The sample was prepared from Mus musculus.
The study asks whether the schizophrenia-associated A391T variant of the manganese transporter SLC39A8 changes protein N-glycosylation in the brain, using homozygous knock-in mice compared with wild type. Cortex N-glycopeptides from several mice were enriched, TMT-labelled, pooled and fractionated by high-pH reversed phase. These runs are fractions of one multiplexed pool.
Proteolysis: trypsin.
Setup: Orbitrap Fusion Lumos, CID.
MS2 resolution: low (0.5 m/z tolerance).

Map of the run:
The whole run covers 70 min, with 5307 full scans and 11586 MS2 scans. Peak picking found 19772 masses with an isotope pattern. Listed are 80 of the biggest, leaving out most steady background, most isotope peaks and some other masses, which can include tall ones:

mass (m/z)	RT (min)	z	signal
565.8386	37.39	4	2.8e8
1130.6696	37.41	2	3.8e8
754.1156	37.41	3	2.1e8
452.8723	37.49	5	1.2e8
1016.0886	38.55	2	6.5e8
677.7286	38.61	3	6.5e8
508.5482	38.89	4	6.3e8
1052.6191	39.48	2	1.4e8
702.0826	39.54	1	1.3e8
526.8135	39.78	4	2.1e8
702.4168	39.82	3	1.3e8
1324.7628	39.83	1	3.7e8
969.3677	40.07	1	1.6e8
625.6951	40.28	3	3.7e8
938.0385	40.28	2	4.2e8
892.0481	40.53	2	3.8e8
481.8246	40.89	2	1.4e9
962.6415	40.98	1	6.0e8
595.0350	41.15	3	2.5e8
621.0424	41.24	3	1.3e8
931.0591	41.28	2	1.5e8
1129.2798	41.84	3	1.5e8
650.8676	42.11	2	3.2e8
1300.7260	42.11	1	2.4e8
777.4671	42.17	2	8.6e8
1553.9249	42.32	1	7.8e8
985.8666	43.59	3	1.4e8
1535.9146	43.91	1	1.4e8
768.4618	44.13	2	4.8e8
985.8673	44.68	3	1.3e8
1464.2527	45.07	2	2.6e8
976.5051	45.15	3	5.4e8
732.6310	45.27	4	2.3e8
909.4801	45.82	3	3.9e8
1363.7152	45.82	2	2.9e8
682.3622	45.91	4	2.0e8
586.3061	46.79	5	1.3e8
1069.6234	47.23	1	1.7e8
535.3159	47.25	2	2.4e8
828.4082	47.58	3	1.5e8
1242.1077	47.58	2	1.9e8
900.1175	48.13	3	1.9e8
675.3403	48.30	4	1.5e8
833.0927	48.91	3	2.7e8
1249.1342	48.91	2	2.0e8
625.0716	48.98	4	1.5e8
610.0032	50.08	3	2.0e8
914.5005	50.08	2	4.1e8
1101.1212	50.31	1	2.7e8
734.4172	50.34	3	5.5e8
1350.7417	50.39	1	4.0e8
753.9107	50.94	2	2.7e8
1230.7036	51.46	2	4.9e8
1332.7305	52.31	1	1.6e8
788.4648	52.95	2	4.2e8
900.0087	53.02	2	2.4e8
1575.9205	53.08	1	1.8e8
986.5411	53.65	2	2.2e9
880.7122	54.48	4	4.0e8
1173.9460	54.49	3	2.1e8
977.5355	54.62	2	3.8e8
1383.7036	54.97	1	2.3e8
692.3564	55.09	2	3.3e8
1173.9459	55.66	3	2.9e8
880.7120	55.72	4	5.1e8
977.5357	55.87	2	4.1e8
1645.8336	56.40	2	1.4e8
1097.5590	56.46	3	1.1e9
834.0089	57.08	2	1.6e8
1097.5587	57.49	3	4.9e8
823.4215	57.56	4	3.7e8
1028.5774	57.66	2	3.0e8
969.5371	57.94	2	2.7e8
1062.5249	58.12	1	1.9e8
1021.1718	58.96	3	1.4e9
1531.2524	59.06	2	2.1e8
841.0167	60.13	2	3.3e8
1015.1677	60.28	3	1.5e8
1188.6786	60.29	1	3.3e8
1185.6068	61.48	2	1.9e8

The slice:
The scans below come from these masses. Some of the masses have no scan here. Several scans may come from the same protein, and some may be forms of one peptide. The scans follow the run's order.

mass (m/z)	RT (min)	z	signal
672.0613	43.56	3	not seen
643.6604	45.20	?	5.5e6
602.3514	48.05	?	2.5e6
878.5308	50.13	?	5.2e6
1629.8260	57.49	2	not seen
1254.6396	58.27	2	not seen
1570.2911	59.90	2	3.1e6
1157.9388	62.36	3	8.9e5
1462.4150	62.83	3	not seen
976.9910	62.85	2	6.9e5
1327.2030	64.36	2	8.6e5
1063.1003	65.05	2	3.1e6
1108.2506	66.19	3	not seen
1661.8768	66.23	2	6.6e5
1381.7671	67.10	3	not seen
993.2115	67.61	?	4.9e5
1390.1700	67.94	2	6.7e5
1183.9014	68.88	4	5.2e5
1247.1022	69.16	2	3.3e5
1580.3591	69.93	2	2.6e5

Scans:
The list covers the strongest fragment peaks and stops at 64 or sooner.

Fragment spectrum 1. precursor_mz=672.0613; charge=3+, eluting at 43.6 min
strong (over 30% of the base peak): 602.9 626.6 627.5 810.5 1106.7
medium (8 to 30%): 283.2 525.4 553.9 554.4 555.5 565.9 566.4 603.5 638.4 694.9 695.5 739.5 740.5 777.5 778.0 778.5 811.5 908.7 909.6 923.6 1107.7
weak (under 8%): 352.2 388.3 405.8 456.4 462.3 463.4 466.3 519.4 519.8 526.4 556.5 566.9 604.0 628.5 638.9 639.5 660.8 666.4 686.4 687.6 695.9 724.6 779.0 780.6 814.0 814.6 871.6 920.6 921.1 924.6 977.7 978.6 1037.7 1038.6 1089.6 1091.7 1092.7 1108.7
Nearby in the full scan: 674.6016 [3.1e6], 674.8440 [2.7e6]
Peak assignments:
977.7,y4
602.9,y7++
638.4,y8++
739.5,b5
810.5,b6
1037.7,b9
519.4,b9++
740.5,b5 iso1
811.5,b6 iso1
1038.6,b9 iso1
Best match: [TMT6plex]-FSMGSAVAGMLK[TMT6plex]K[TMT6plex] [0.90]
Source protein: Complex I assembly factor ACAD9, mitochondrial (Acad9, Q8JZN5)

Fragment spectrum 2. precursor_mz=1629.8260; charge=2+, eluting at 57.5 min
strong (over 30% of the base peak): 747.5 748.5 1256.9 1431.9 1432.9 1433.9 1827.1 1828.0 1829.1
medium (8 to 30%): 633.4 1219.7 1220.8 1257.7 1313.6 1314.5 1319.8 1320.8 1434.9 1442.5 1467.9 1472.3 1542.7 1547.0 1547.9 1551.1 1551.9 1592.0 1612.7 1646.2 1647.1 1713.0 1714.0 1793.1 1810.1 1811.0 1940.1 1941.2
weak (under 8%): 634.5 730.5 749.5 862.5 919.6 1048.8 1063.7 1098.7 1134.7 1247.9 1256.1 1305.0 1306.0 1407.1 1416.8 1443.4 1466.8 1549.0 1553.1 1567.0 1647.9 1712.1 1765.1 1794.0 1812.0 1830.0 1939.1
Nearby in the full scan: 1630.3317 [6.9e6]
Peak assignments:
633.4,y3
747.5,y4
862.5,y5
919.6,y6
1134.7,y9
1319.8,y11
1466.8,y12
1713.0,y14
1828.0,y15
1098.7,y18++
1063.7,b8
1219.7,b9
1431.9,b11
1547.0,b12
1793.1,b14
1940.1,b15
1256.9,b22++
1442.5,b25++
730.5,y4-NH3
1810.1,y15-H2O
1811.0,y15-NH3
1765.1,a14
634.5,y3 iso1
748.5,y4 iso1
1320.8,y11 iso1
1714.0,y14 iso1
1794.0,b14 iso1
1812.0,y15-NH3 iso1
1829.1,y15 iso1
1941.2,b15 iso1
Best match: [TMT6plex]-SGPFGQIFRPDN[Deamidated]FVFGQSGAGN[Deamidated]NWAK[TMT6plex] [0.50]; [TMT6plex]-SGPFGQIFRPDNFVFGQSGAGN[Deamidated]NWAK[TMT6plex] picked at isotope +1 [0.25]; [TMT6plex]-SGPFGQIFRPDN[Deamidated]FVFGQSGAGNN[Deamidated]WAK[TMT6plex] [0.10]; [TMT6plex]-SGPFGQIFRPDNFVFGQ[Deamidated]SGAGN[Deamidated]NWAK[TMT6plex] [0.05]
Source protein: Tubulin beta-4A chain (Tubb4a, Q9D6F9) (or a close relative)

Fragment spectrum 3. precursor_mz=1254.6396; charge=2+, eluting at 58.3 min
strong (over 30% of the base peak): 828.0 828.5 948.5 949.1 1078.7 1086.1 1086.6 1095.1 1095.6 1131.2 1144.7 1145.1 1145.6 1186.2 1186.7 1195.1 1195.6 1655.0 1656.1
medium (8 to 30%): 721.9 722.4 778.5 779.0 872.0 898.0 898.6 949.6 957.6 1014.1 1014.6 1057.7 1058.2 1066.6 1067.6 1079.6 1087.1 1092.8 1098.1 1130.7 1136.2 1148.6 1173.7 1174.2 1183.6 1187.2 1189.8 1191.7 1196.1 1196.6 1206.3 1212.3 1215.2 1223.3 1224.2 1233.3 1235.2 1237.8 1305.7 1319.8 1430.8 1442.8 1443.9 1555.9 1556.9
Peak assignments:
1066.6,y11
1430.8,y14
1078.7,b8
1191.7,b9
1305.7,b10
1442.8,b11
1555.9,b12
1655.0,b13
828.0,b13++
1095.1,b19++
1144.7,b20++
1195.1,b21++
1173.7,b9-H2O
1067.6,y11 iso1
1079.6,b8 iso1
1443.9,b11 iso1
1556.9,b12 iso1
1656.1,b13 iso1
Best match: [TMT6plex]-LTTPTYGDLNHLVSATMSGVTT [0.99]
Source protein: Tubulin beta-4A chain (Tubb4a, Q9D6F9) (or a close relative)

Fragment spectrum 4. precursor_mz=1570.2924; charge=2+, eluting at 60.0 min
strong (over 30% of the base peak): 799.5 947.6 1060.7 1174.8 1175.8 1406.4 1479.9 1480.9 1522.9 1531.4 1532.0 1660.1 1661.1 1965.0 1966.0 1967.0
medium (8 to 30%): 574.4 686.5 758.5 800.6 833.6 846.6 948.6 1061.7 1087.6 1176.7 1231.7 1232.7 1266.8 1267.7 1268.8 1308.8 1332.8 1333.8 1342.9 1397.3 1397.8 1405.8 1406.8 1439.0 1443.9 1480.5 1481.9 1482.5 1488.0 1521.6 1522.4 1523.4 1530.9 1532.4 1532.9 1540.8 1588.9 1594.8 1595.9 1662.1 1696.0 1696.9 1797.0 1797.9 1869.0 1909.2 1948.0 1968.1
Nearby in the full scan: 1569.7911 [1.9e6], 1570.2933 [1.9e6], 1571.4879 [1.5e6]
Peak assignments:
574.4,y5
799.5,y7
1087.6,y9
1231.7,y11
1332.8,y12
1479.9,y13
1594.8,y14
1696.0,y15
1797.0,y16
1965.0,y18
1405.8,y25++
686.5,b4
833.6,b5
947.6,b6
1060.7,b7
1174.8,b8
1342.9,b10
1443.9,b11
1660.1,b13
1948.0,y18-NH3
800.6,y7 iso1
948.6,b6 iso1
1061.7,b7 iso1
1175.8,b8 iso1
1232.7,y11 iso1
1333.8,y12 iso1
1595.9,y14 iso1
1661.1,b13 iso1
1696.9,y15 iso1
1966.0,y18 iso1
Best match: [TMT6plex]-VPFIFNINPATTN[Deamidated]FTGSC[Carbamidomethyl]QPQSAQLR picked at isotope +1 [0.45]; [TMT6plex]-VPFIFNINPATTNFTGSC[Carbamidomethyl]Q[Deamidated]PQSAQLR picked at isotope +1 [0.10]; [TMT6plex]-VPFIFNINPATTN[Deamidated]FTGSC[Carbamidomethyl]QPQ[Deamidated]SAQLR [0.10]; [TMT6plex]-VPFIFNIN[Deamidated]PATTN[Deamidated]FTGSC[Carbamidomethyl]QPQSAQLR [0.05]
Source protein: Lysosome-associated membrane glycoprotein 2 (Lamp2, P17047), if the peptide is right

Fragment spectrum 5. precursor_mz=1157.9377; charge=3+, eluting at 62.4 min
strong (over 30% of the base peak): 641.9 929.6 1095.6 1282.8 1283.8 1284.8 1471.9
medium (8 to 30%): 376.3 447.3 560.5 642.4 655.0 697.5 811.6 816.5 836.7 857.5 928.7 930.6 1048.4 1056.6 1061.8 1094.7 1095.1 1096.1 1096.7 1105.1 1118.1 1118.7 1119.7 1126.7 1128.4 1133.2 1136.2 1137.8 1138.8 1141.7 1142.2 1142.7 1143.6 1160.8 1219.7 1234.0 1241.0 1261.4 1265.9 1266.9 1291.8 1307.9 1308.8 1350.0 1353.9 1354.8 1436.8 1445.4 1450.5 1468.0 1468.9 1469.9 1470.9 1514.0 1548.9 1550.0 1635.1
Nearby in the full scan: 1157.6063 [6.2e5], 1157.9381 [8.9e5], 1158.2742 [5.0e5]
Peak assignments:
376.3,y1
447.3,y2
560.5,y3
697.5,y4
857.5,y5
928.7,y6
1056.6,y7
1282.8,y9
641.9,y9++
1353.9,y10
1468.0,y11
811.6,b6
1061.8,b8
1160.8,b9
1470.9,b11
1095.1,b17++
1142.7,b9-H2O
929.6,b14-H2O++
1307.9,b10 or b21++
1143.6,b9-H2O iso1
1283.8,y9 iso1
1354.8,y10 iso1
1468.9,y11 iso1
Best match: [TMT6plex]-LGLALNYSVFYYEIQNAPEQAC[Carbamidomethyl]HLAK[TMT6plex] picked at isotope +1 [0.30]; [TMT6plex]-LGLALNYSVFYYEIQN[Deamidated]APEQAC[Carbamidomethyl]HLAK[TMT6plex] [0.30]; [TMT6plex]-LGLALNYSVFYYEIQ[Deamidated]NAPEQAC[Carbamidomethyl]HLAK[TMT6plex] [0.15]
Source protein: 14-3-3 protein gamma (Ywhag, P61982), if the peptide is right

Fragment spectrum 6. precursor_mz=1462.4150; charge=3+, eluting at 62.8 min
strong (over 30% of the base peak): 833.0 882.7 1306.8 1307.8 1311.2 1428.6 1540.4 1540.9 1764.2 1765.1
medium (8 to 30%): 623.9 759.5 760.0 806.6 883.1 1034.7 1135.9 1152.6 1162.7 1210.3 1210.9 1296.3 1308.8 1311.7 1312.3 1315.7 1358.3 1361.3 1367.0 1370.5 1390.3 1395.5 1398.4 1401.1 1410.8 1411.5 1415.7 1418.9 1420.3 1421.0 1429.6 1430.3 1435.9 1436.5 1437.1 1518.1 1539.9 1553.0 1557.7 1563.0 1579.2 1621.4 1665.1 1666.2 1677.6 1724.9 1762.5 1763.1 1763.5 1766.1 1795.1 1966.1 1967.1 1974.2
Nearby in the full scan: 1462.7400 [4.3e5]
Peak assignments:
806.6,y4
1210.9,y8
1307.8,y9
1795.1,y13
1967.1,y15
1311.2,y21++
1361.3,y22++
1518.1,b10
759.5,b10++
1665.1,b11
833.0,b11++
1764.2,b12
882.7,b12++
1974.2,b14
1210.3,b18++
1296.3,b20++
1539.9,b24++
1034.7,b5 or y6-H2O
1418.9,b22++ or y10-H2O
1308.8,y9 iso1
1666.2,b11 iso1
1765.1,b12 iso1
Best match: [TMT6plex]-K[TMT6plex]IGYNPDTVAFVPISGWN[Deamidated]GDNMLEPSAN[Deamidated]MPWFK[TMT6plex] [0.35]; [TMT6plex]-K[TMT6plex]IGYNPDTVAFVPISGWN[Deamidated]GDN[Deamidated]MLEPSANMPWFK[TMT6plex] [0.35]; [TMT6plex]-K[TMT6plex]IGYNPDTVAFVPISGWN[Deamidated]GDNMLEPSANMPWFK[TMT6plex] picked at isotope +1 [0.25]
Source protein: Elongation factor 1-alpha 1 (Eef1a1, P10126)

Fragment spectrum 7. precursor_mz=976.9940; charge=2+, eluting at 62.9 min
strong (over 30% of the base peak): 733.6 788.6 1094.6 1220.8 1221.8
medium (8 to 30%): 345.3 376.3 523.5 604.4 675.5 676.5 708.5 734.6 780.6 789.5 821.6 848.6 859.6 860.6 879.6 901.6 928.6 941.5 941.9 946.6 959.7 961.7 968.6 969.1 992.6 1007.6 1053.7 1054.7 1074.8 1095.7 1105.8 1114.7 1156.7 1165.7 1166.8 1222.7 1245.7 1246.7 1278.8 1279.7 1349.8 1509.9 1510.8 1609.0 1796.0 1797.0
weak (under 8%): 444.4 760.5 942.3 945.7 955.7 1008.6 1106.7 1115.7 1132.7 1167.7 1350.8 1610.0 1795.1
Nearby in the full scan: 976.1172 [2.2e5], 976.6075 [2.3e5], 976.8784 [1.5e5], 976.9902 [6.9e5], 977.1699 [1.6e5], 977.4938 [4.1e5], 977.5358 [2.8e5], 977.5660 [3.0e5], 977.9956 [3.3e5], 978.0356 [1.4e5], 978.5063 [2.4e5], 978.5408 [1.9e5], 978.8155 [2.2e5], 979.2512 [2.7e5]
Peak assignments:
708.5,y6
821.6,y7
1007.6,y8
1094.6,y9
1165.7,y10
1278.8,y11
1349.8,y12
1509.9,y13
1609.0,y14
345.3,b1
444.4,b2
604.4,b3
675.5,b4
788.6,b5
859.6,b6
946.6,b7
1132.7,b8
1245.7,b9
928.6,b7-H2O
1114.7,b8-H2O
760.5,a5
676.5,b4 iso1
789.5,b5 iso1
860.6,b6 iso1
1008.6,y8 iso1
1095.7,y9 iso1
1166.8,y10 iso1
1246.7,b9 iso1
1279.7,y11 iso1
1350.8,y12 iso1
1510.8,y13 iso1
1610.0,y14 iso1
Best match: [TMT6plex]-N[Deamidated]VC[Carbamidomethyl]ALASWLSNFQGR [0.99]
Source protein: Leucine-rich repeat transmembrane neuronal protein 1 (Lrrtm1, Q8K377)

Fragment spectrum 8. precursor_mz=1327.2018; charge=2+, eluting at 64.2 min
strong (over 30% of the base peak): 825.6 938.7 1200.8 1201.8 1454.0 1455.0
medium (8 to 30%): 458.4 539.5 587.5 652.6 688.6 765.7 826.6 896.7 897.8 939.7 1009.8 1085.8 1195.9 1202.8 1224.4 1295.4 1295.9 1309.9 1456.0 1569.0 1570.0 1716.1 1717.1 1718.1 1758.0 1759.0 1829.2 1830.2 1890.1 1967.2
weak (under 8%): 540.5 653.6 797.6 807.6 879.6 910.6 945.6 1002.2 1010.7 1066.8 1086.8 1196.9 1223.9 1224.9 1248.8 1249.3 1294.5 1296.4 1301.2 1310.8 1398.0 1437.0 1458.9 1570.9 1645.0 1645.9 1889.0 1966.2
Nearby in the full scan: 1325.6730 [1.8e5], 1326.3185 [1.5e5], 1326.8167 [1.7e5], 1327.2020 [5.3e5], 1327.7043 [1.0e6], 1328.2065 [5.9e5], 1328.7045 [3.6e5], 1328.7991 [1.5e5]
Peak assignments:
539.5,y2
652.6,y3
765.7,y4
896.7,y5
1009.8,y6
1195.9,y7
1309.9,y8
1454.0,y10
1569.0,y11
1716.1,y12
1829.2,y13
1966.2,y14
458.4,b2
587.5,b3
688.6,b4
825.6,b5
938.7,b6
1085.8,b7
1200.8,b8
1458.9,b11
1645.0,b12
1758.0,b13
1889.0,b14
1437.0,y10-NH3
807.6,b5-H2O
797.6,a5
910.6,a6
540.5,y2 iso1
653.6,y3 iso1
826.6,b5 iso1
897.8,y5 iso1
939.7,b6 iso1
1010.7,y6 iso1
1086.8,b7 iso1
1196.9,y7 iso1
1201.8,b8 iso1
1310.8,y8 iso1
1455.0,y10 iso1
1570.0,y11 iso1
1645.9,b12 iso1
1717.1,y12 iso1
1759.0,b13 iso1
1830.2,y13 iso1
1890.1,b14 iso1
1967.2,y14 iso1
Best match: [TMT6plex]-IN[Deamidated]ETHIFN[Deamidated]GSNWIMLIYK[TMT6plex] [0.95]
Source protein: Cation-dependent mannose-6-phosphate receptor (M6pr, P24668)

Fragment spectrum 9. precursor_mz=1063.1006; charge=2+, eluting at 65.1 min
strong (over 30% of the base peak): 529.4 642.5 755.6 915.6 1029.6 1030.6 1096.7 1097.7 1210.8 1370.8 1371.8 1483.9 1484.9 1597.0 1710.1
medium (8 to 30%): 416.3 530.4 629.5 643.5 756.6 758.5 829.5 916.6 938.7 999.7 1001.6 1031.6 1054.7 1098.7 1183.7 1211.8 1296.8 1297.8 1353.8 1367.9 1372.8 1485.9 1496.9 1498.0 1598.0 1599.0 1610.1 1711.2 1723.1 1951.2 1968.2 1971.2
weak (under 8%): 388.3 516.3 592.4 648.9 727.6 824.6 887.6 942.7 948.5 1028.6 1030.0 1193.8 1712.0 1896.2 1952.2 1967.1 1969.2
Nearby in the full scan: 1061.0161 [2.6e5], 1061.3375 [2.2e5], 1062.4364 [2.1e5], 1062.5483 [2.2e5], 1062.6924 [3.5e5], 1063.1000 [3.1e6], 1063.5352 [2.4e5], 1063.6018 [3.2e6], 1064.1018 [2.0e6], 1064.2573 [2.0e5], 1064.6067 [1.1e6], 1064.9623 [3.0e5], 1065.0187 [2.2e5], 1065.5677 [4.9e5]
Peak assignments:
516.3,y4
629.5,y5
758.5,y6
829.5,y7
942.7,y8
999.7,y9
1096.7,y10
1210.8,y11
1370.8,y12
1483.9,y13
1597.0,y14
1710.1,y15
416.3,b1
529.4,b2
642.5,b3
755.6,b4
915.6,b5
1029.6,b6
1183.7,b8
1296.8,b9
1367.9,b10
1496.9,b11
1610.1,b12
1723.1,b13
1951.2,b15
1193.8,y11-NH3
1353.8,y12-NH3
388.3,a1
727.6,a4
887.6,a5
1001.6,a6
530.4,b2 iso1
643.5,b3 iso1
756.6,b4 iso1
916.6,b5 iso1
1097.7,y10 iso1
1211.8,y11 iso1
1297.8,b9 iso1
1371.8,y12 iso1
1484.9,y13 iso1
1498.0,b11 iso1
1598.0,y14 iso1
1711.2,y15 iso1
1952.2,b15 iso1
Best match: [TMT6plex]-WLLLC[Carbamidomethyl]NPGLAEIIVER [0.99]
Source protein: Glycogen phosphorylase, brain form (Pygb, Q8CI94)

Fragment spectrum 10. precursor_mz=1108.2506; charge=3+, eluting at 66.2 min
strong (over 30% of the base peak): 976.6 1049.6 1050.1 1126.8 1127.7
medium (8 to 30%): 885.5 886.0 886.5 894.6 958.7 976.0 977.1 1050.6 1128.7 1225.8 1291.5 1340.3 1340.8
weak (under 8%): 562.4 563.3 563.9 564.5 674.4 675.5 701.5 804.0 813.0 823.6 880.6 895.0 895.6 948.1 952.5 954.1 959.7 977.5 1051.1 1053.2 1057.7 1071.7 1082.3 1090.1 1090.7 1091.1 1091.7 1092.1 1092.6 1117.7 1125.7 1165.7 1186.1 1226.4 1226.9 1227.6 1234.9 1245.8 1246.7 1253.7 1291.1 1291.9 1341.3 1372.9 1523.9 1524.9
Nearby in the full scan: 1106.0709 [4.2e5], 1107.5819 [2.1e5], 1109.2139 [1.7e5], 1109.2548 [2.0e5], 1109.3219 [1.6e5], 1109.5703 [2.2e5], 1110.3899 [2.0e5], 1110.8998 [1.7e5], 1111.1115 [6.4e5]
Peak assignments:
562.4,y3
958.7,y6
1126.8,y8
1225.8,y9
1372.9,y10
701.5,b5
1117.7,b9
1245.8,b10
1523.9,b12
813.0,b13++
894.6,b14++
976.0,b15++
1049.6,b16++
885.5,b14-H2O++
959.7,y6 iso1
1127.7,y8 iso1
1246.7,b10 iso1
1524.9,b12 iso1
Best match: [TMT6plex]-IVTSASTDLQDYTYYFVPAPWLSVK[TMT6plex] [0.90]
Source protein: AP-2 complex subunit alpha-2 (Ap2a2, P17427)

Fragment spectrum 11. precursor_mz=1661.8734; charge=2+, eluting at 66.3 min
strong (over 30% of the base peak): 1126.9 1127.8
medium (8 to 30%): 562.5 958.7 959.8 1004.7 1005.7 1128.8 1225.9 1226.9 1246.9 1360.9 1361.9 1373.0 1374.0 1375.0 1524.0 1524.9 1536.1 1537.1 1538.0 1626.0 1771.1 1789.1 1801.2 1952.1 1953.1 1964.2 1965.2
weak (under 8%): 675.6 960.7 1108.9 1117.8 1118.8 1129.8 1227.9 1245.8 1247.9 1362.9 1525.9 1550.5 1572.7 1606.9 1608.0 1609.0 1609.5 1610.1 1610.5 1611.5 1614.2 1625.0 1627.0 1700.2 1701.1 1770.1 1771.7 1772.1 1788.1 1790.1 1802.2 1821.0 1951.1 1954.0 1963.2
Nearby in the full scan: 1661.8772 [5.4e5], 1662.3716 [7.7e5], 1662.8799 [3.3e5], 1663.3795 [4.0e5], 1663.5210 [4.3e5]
Same neutral mass as scan 10, in a different charge state and at about the same time. The peaks in common include that scan's b9, b10, b12, y3, y6, y8, y9 and y10.
Peak assignments:
562.5,y3
675.6,y4
958.7,y6
1126.9,y8
1225.9,y9
1373.0,y10
1536.1,y11
1963.2,y14
1004.7,b8
1117.8,b9
1245.8,b10
1360.9,b11
1524.0,b12
1625.0,b13
1788.1,b14
1951.1,b15
1108.9,y8-H2O
1606.9,b13-H2O
1608.0,b13-NH3
1770.1,b14-H2O
1771.1,b14-NH3
959.8,y6 iso1
1005.7,b8 iso1
1226.9,y9 iso1
1361.9,b11 iso1
1374.0,y10 iso1
1524.9,b12 iso1
1609.0,b13-NH3 iso1
Best match: [TMT6plex]-IVTSASTDLQDYTYYFVPAPWLSVK[TMT6plex] [0.99]
Source protein: AP-2 complex subunit alpha-2 (Ap2a2, P17427)

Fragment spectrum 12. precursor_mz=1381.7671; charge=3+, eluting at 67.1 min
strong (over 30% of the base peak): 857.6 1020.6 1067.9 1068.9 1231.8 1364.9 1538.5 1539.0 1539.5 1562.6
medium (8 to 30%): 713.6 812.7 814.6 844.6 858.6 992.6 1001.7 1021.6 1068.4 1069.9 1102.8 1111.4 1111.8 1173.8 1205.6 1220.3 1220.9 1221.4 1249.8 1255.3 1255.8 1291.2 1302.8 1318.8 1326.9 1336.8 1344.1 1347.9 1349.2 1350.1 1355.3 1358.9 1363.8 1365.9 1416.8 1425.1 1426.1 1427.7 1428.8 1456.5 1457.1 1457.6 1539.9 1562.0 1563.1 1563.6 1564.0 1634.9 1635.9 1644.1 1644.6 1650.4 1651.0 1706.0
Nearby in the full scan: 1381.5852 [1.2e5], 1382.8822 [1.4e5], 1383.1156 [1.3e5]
Peak assignments:
812.7,y5
1067.9,y8
1425.1,y9
1111.4,y17++
1220.3,y19++
1456.5,y23++
1562.6,y25++
1644.1,y26++
857.6,b5
1020.6,b6
1428.8,b10
1539.0,b23++
1173.8,b19-H2O++
1706.0,b27-H2O++
992.6,a6
858.6,b5 iso1
1021.6,b6 iso1
1426.1,y9 iso1
Best match: [TMT6plex]-TN[Deamidated]FTYYPN[Deamidated]PVFEAFSPSGILELK[TMT6plex]PGTPIILK[TMT6plex] [0.55]; [TMT6plex]-TN[Deamidated]FTYYPNPVFEAFSPSGILELK[TMT6plex]PGTPIILK[TMT6plex] picked at isotope +1 [0.20]
Deamidation and a 13C precursor both add about 1 Da.
Source protein: Plexin-A4 (Plxna4, Q80UG2), if the peptide is right

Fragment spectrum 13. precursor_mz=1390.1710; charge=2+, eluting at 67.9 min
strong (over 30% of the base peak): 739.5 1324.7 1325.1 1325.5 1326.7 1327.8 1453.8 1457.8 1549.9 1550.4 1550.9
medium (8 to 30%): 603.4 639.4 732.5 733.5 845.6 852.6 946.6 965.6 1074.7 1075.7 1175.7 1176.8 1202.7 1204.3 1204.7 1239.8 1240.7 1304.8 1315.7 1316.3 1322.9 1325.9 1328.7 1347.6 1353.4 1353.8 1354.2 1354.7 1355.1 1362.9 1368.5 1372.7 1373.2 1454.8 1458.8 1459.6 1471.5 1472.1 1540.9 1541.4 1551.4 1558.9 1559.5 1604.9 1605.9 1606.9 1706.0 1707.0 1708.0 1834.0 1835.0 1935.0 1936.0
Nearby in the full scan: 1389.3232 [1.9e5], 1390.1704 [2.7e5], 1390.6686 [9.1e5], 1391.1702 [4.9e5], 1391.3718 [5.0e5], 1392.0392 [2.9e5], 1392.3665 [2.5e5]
Peak assignments:
739.5,y6
852.6,y7
965.6,y8
1239.8,y10
1326.7,y11
1457.8,y12
1604.9,y13
1706.0,y14
1834.0,y15
1935.0,y16
603.4,b3
732.5,b4
845.6,b5
946.6,b6
1074.7,b7
1175.7,b8
1322.9,b9
1453.8,b10
1540.9,b11
1304.8,b9-H2O
733.5,b4 iso1
1075.7,b7 iso1
1240.7,y10 iso1
1327.8,y11 iso1
1454.8,b10 iso1
1458.8,y12 iso1
1605.9,y13 iso1
1707.0,y14 iso1
1835.0,y15 iso1
1936.0,y16 iso1
Best match: [TMT6plex]-FPEELTQTFMSC[Carbamidomethyl]NLITGMFQR [0.99]
Source protein: Elongation factor 1-gamma (Eef1g, Q9D8N0)

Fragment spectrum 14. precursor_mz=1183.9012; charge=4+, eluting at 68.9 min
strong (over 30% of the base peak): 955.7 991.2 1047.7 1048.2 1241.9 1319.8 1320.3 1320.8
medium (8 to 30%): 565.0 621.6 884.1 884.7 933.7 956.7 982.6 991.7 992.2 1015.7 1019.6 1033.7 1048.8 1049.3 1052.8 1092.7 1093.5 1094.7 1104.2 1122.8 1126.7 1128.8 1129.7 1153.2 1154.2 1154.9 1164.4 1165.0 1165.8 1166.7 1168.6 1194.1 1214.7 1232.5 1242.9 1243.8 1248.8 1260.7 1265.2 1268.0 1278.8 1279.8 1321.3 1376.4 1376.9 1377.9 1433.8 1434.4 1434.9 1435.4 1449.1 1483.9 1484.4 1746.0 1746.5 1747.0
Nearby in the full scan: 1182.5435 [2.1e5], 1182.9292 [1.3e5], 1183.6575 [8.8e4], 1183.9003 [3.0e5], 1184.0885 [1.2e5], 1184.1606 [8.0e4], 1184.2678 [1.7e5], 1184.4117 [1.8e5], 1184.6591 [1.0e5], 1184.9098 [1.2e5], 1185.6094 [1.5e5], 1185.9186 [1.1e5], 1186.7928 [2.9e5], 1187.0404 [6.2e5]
Peak assignments:
955.7,y7
1092.7,y8
1278.8,y9
1377.9,y10
1214.7,y20++
1319.8,y22++
1433.8,y24++
1746.5,y30++
1165.0,y30+++
1015.7,b5
1128.8,b6
565.0,b6++
1241.9,b7
621.6,b7++
991.7,b14++
1048.2,b15++
1153.2,b17++
884.7,b4-H2O or b12++
982.6,y16++ or b14-H2O++
1376.4,y23++ or b21-H2O++
956.7,y7 iso1
1129.7,b6 iso1
1242.9,b7 iso1
1279.8,y9 iso1
Best match: [TMT6plex]-DK[TMT6plex]AELILPN[Deamidated]GQEVDIPISYLTSVSSLIVWHPANPAEK[TMT6plex] [0.65]; [TMT6plex]-DK[TMT6plex]AELILPNGQEVDIPISYLTSVSSLIVWHPANPAEK[TMT6plex] picked at isotope +1 [0.15]
Source protein: Microtubule-associated protein 1B (Map1b, P14873), if the peptide is right

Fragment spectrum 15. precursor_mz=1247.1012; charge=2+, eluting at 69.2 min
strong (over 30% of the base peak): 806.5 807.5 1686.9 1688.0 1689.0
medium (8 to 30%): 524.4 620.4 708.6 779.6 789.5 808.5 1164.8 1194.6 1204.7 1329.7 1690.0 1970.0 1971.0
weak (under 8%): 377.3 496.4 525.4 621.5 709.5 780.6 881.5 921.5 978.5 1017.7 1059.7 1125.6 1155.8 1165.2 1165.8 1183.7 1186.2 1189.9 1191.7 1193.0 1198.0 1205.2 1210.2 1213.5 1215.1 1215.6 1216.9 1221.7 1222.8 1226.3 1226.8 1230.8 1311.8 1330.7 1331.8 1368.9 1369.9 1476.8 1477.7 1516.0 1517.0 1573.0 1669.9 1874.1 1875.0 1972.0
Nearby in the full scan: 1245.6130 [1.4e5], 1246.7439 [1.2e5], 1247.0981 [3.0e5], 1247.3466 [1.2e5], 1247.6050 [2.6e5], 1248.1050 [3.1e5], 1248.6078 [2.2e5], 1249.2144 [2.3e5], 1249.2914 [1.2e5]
Peak assignments:
620.4,y5
806.5,y7
921.5,y8
978.5,y9
1125.6,y10
1329.7,y12
1476.8,y13
1686.9,y15
1970.0,y18
377.3,b1
524.4,b2
621.5,b3
708.6,b4
1017.7,b7
1164.8,b8
1221.7,b9
1368.9,b10
1516.0,b11
1573.0,b12
1688.0,b13
1874.1,b15
1311.8,y12-H2O
789.5,b5-H2O
496.4,a2
779.6,a5
525.4,b2 iso1
709.5,b4 iso1
1330.7,y12 iso1
1369.9,b10 iso1
1517.0,b11 iso1
1689.0,b13 iso1
1875.0,b15 iso1
1971.0,y18 iso1
Best match: [TMT6plex]-FFPSVPLFGFFGN[Deamidated]GEIGC[Carbamidomethyl]DR [0.99]
Source protein: F-box only protein 22 (Fbxo22, Q78JE5)

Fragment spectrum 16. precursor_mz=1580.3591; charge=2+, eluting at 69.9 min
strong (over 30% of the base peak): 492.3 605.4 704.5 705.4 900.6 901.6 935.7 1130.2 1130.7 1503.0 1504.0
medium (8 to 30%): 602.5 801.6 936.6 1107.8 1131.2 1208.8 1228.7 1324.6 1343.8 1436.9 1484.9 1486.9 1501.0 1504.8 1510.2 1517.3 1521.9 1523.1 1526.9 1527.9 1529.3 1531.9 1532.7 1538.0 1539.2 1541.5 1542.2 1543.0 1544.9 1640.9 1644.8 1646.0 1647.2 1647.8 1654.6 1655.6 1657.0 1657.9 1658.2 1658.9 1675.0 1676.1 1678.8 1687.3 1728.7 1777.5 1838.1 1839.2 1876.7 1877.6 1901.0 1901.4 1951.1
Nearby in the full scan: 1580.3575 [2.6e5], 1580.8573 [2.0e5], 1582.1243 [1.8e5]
Peak assignments:
602.5,y3
935.7,y6
1107.8,y8
1503.0,y11
1675.0,y13
1838.1,y14
1130.2,y18++
492.3,b2
605.4,b3
704.5,b4
801.6,b5
900.6,b6
1484.9,b11
1657.0,b13
1208.8,y9 or b9
1951.1,y15 or b15
705.4,b4 iso1
901.6,b6 iso1
936.6,y6 iso1
1504.0,y11 iso1
1657.9,b13 iso1
1676.1,y13 iso1
1839.2,y14 iso1
Best match: [TMT6plex]-FDLVPVPPNLYGDFFTGDAYVILK[TMT6plex] picked at isotope +1 [0.80]; [TMT6plex]-FDLVPVPPN[Deamidated]LYGDFFTGDAYVILK[TMT6plex] [0.10]
Deamidation and a 13C precursor both add about 1 Da.
Source protein: Gelsolin (Gsn, P13020)

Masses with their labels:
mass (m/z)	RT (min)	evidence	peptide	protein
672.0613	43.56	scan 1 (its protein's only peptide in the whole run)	[TMT6plex]-FSMGSAVAGMLK[TMT6plex]K[TMT6plex]	Acad9 (rests on one peptide)
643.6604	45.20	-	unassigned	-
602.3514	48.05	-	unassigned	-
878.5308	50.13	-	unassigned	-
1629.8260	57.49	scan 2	[TMT6plex]-SGPFGQIFRPDN[Deamidated]FVFGQSGAGN[Deamidated]NWAK[TMT6plex] (modification uncertain)	Tubb4a (or a close relative)
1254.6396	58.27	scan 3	[TMT6plex]-LTTPTYGDLNHLVSATMSGVTT	Tubb4a (or a close relative)
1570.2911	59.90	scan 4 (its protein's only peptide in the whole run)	[TMT6plex]-VPFIFNINPATTN[Deamidated]FTGSC[Carbamidomethyl]QPQSAQLR picked at isotope +1 (only a guess)	Lamp2, if the peptide is right (rests on one peptide)
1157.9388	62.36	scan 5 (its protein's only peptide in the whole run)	[TMT6plex]-LGLALNYSVFYYEIQNAPEQAC[Carbamidomethyl]HLAK[TMT6plex] picked at isotope +1 (only a guess)	Ywhag, if the peptide is right (rests on one peptide)
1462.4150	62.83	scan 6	[TMT6plex]-K[TMT6plex]IGYNPDTVAFVPISGWN[Deamidated]GDNMLEPSAN[Deamidated]MPWFK[TMT6plex] (modification uncertain)	Eef1a1
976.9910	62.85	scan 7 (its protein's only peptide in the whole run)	[TMT6plex]-N[Deamidated]VC[Carbamidomethyl]ALASWLSNFQGR	Lrrtm1 (rests on one peptide)
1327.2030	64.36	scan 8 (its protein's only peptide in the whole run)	[TMT6plex]-IN[Deamidated]ETHIFN[Deamidated]GSNWIMLIYK[TMT6plex]	M6pr (rests on one peptide)
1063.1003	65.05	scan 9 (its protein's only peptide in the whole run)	[TMT6plex]-WLLLC[Carbamidomethyl]NPGLAEIIVER	Pygb (rests on one peptide)
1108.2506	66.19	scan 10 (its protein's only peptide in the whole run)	[TMT6plex]-IVTSASTDLQDYTYYFVPAPWLSVK[TMT6plex]	Ap2a2 (rests on one peptide)
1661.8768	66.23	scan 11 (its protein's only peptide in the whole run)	[TMT6plex]-IVTSASTDLQDYTYYFVPAPWLSVK[TMT6plex]	Ap2a2 (rests on one peptide)
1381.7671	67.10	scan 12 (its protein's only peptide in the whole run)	[TMT6plex]-TN[Deamidated]FTYYPN[Deamidated]PVFEAFSPSGILELK[TMT6plex]PGTPIILK[TMT6plex] (uncertain)	Plxna4, if the peptide is right (rests on one peptide)
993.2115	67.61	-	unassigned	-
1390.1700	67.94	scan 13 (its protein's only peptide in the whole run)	[TMT6plex]-FPEELTQTFMSC[Carbamidomethyl]NLITGMFQR	Eef1g (rests on one peptide)
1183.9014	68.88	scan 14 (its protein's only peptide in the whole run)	[TMT6plex]-DK[TMT6plex]AELILPN[Deamidated]GQEVDIPISYLTSVSSLIVWHPANPAEK[TMT6plex] (uncertain)	Map1b, if the peptide is right (rests on one peptide)
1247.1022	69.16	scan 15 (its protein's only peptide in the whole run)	[TMT6plex]-FFPSVPLFGFFGN[Deamidated]GEIGC[Carbamidomethyl]DR	Fbxo22 (rests on one peptide)
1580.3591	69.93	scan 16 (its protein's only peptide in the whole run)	[TMT6plex]-FDLVPVPPNLYGDFFTGDAYVILK[TMT6plex] picked at isotope +1 (uncertain)	Gsn (rests on one peptide)

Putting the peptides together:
- Scans 2 and 3: 2 peptides of Tubulin beta-4A chain (Tubb4a, Q9D6F9). These scans cover residues 78-103 and 217-238 of its 444 residues. Each could also come from a close relative.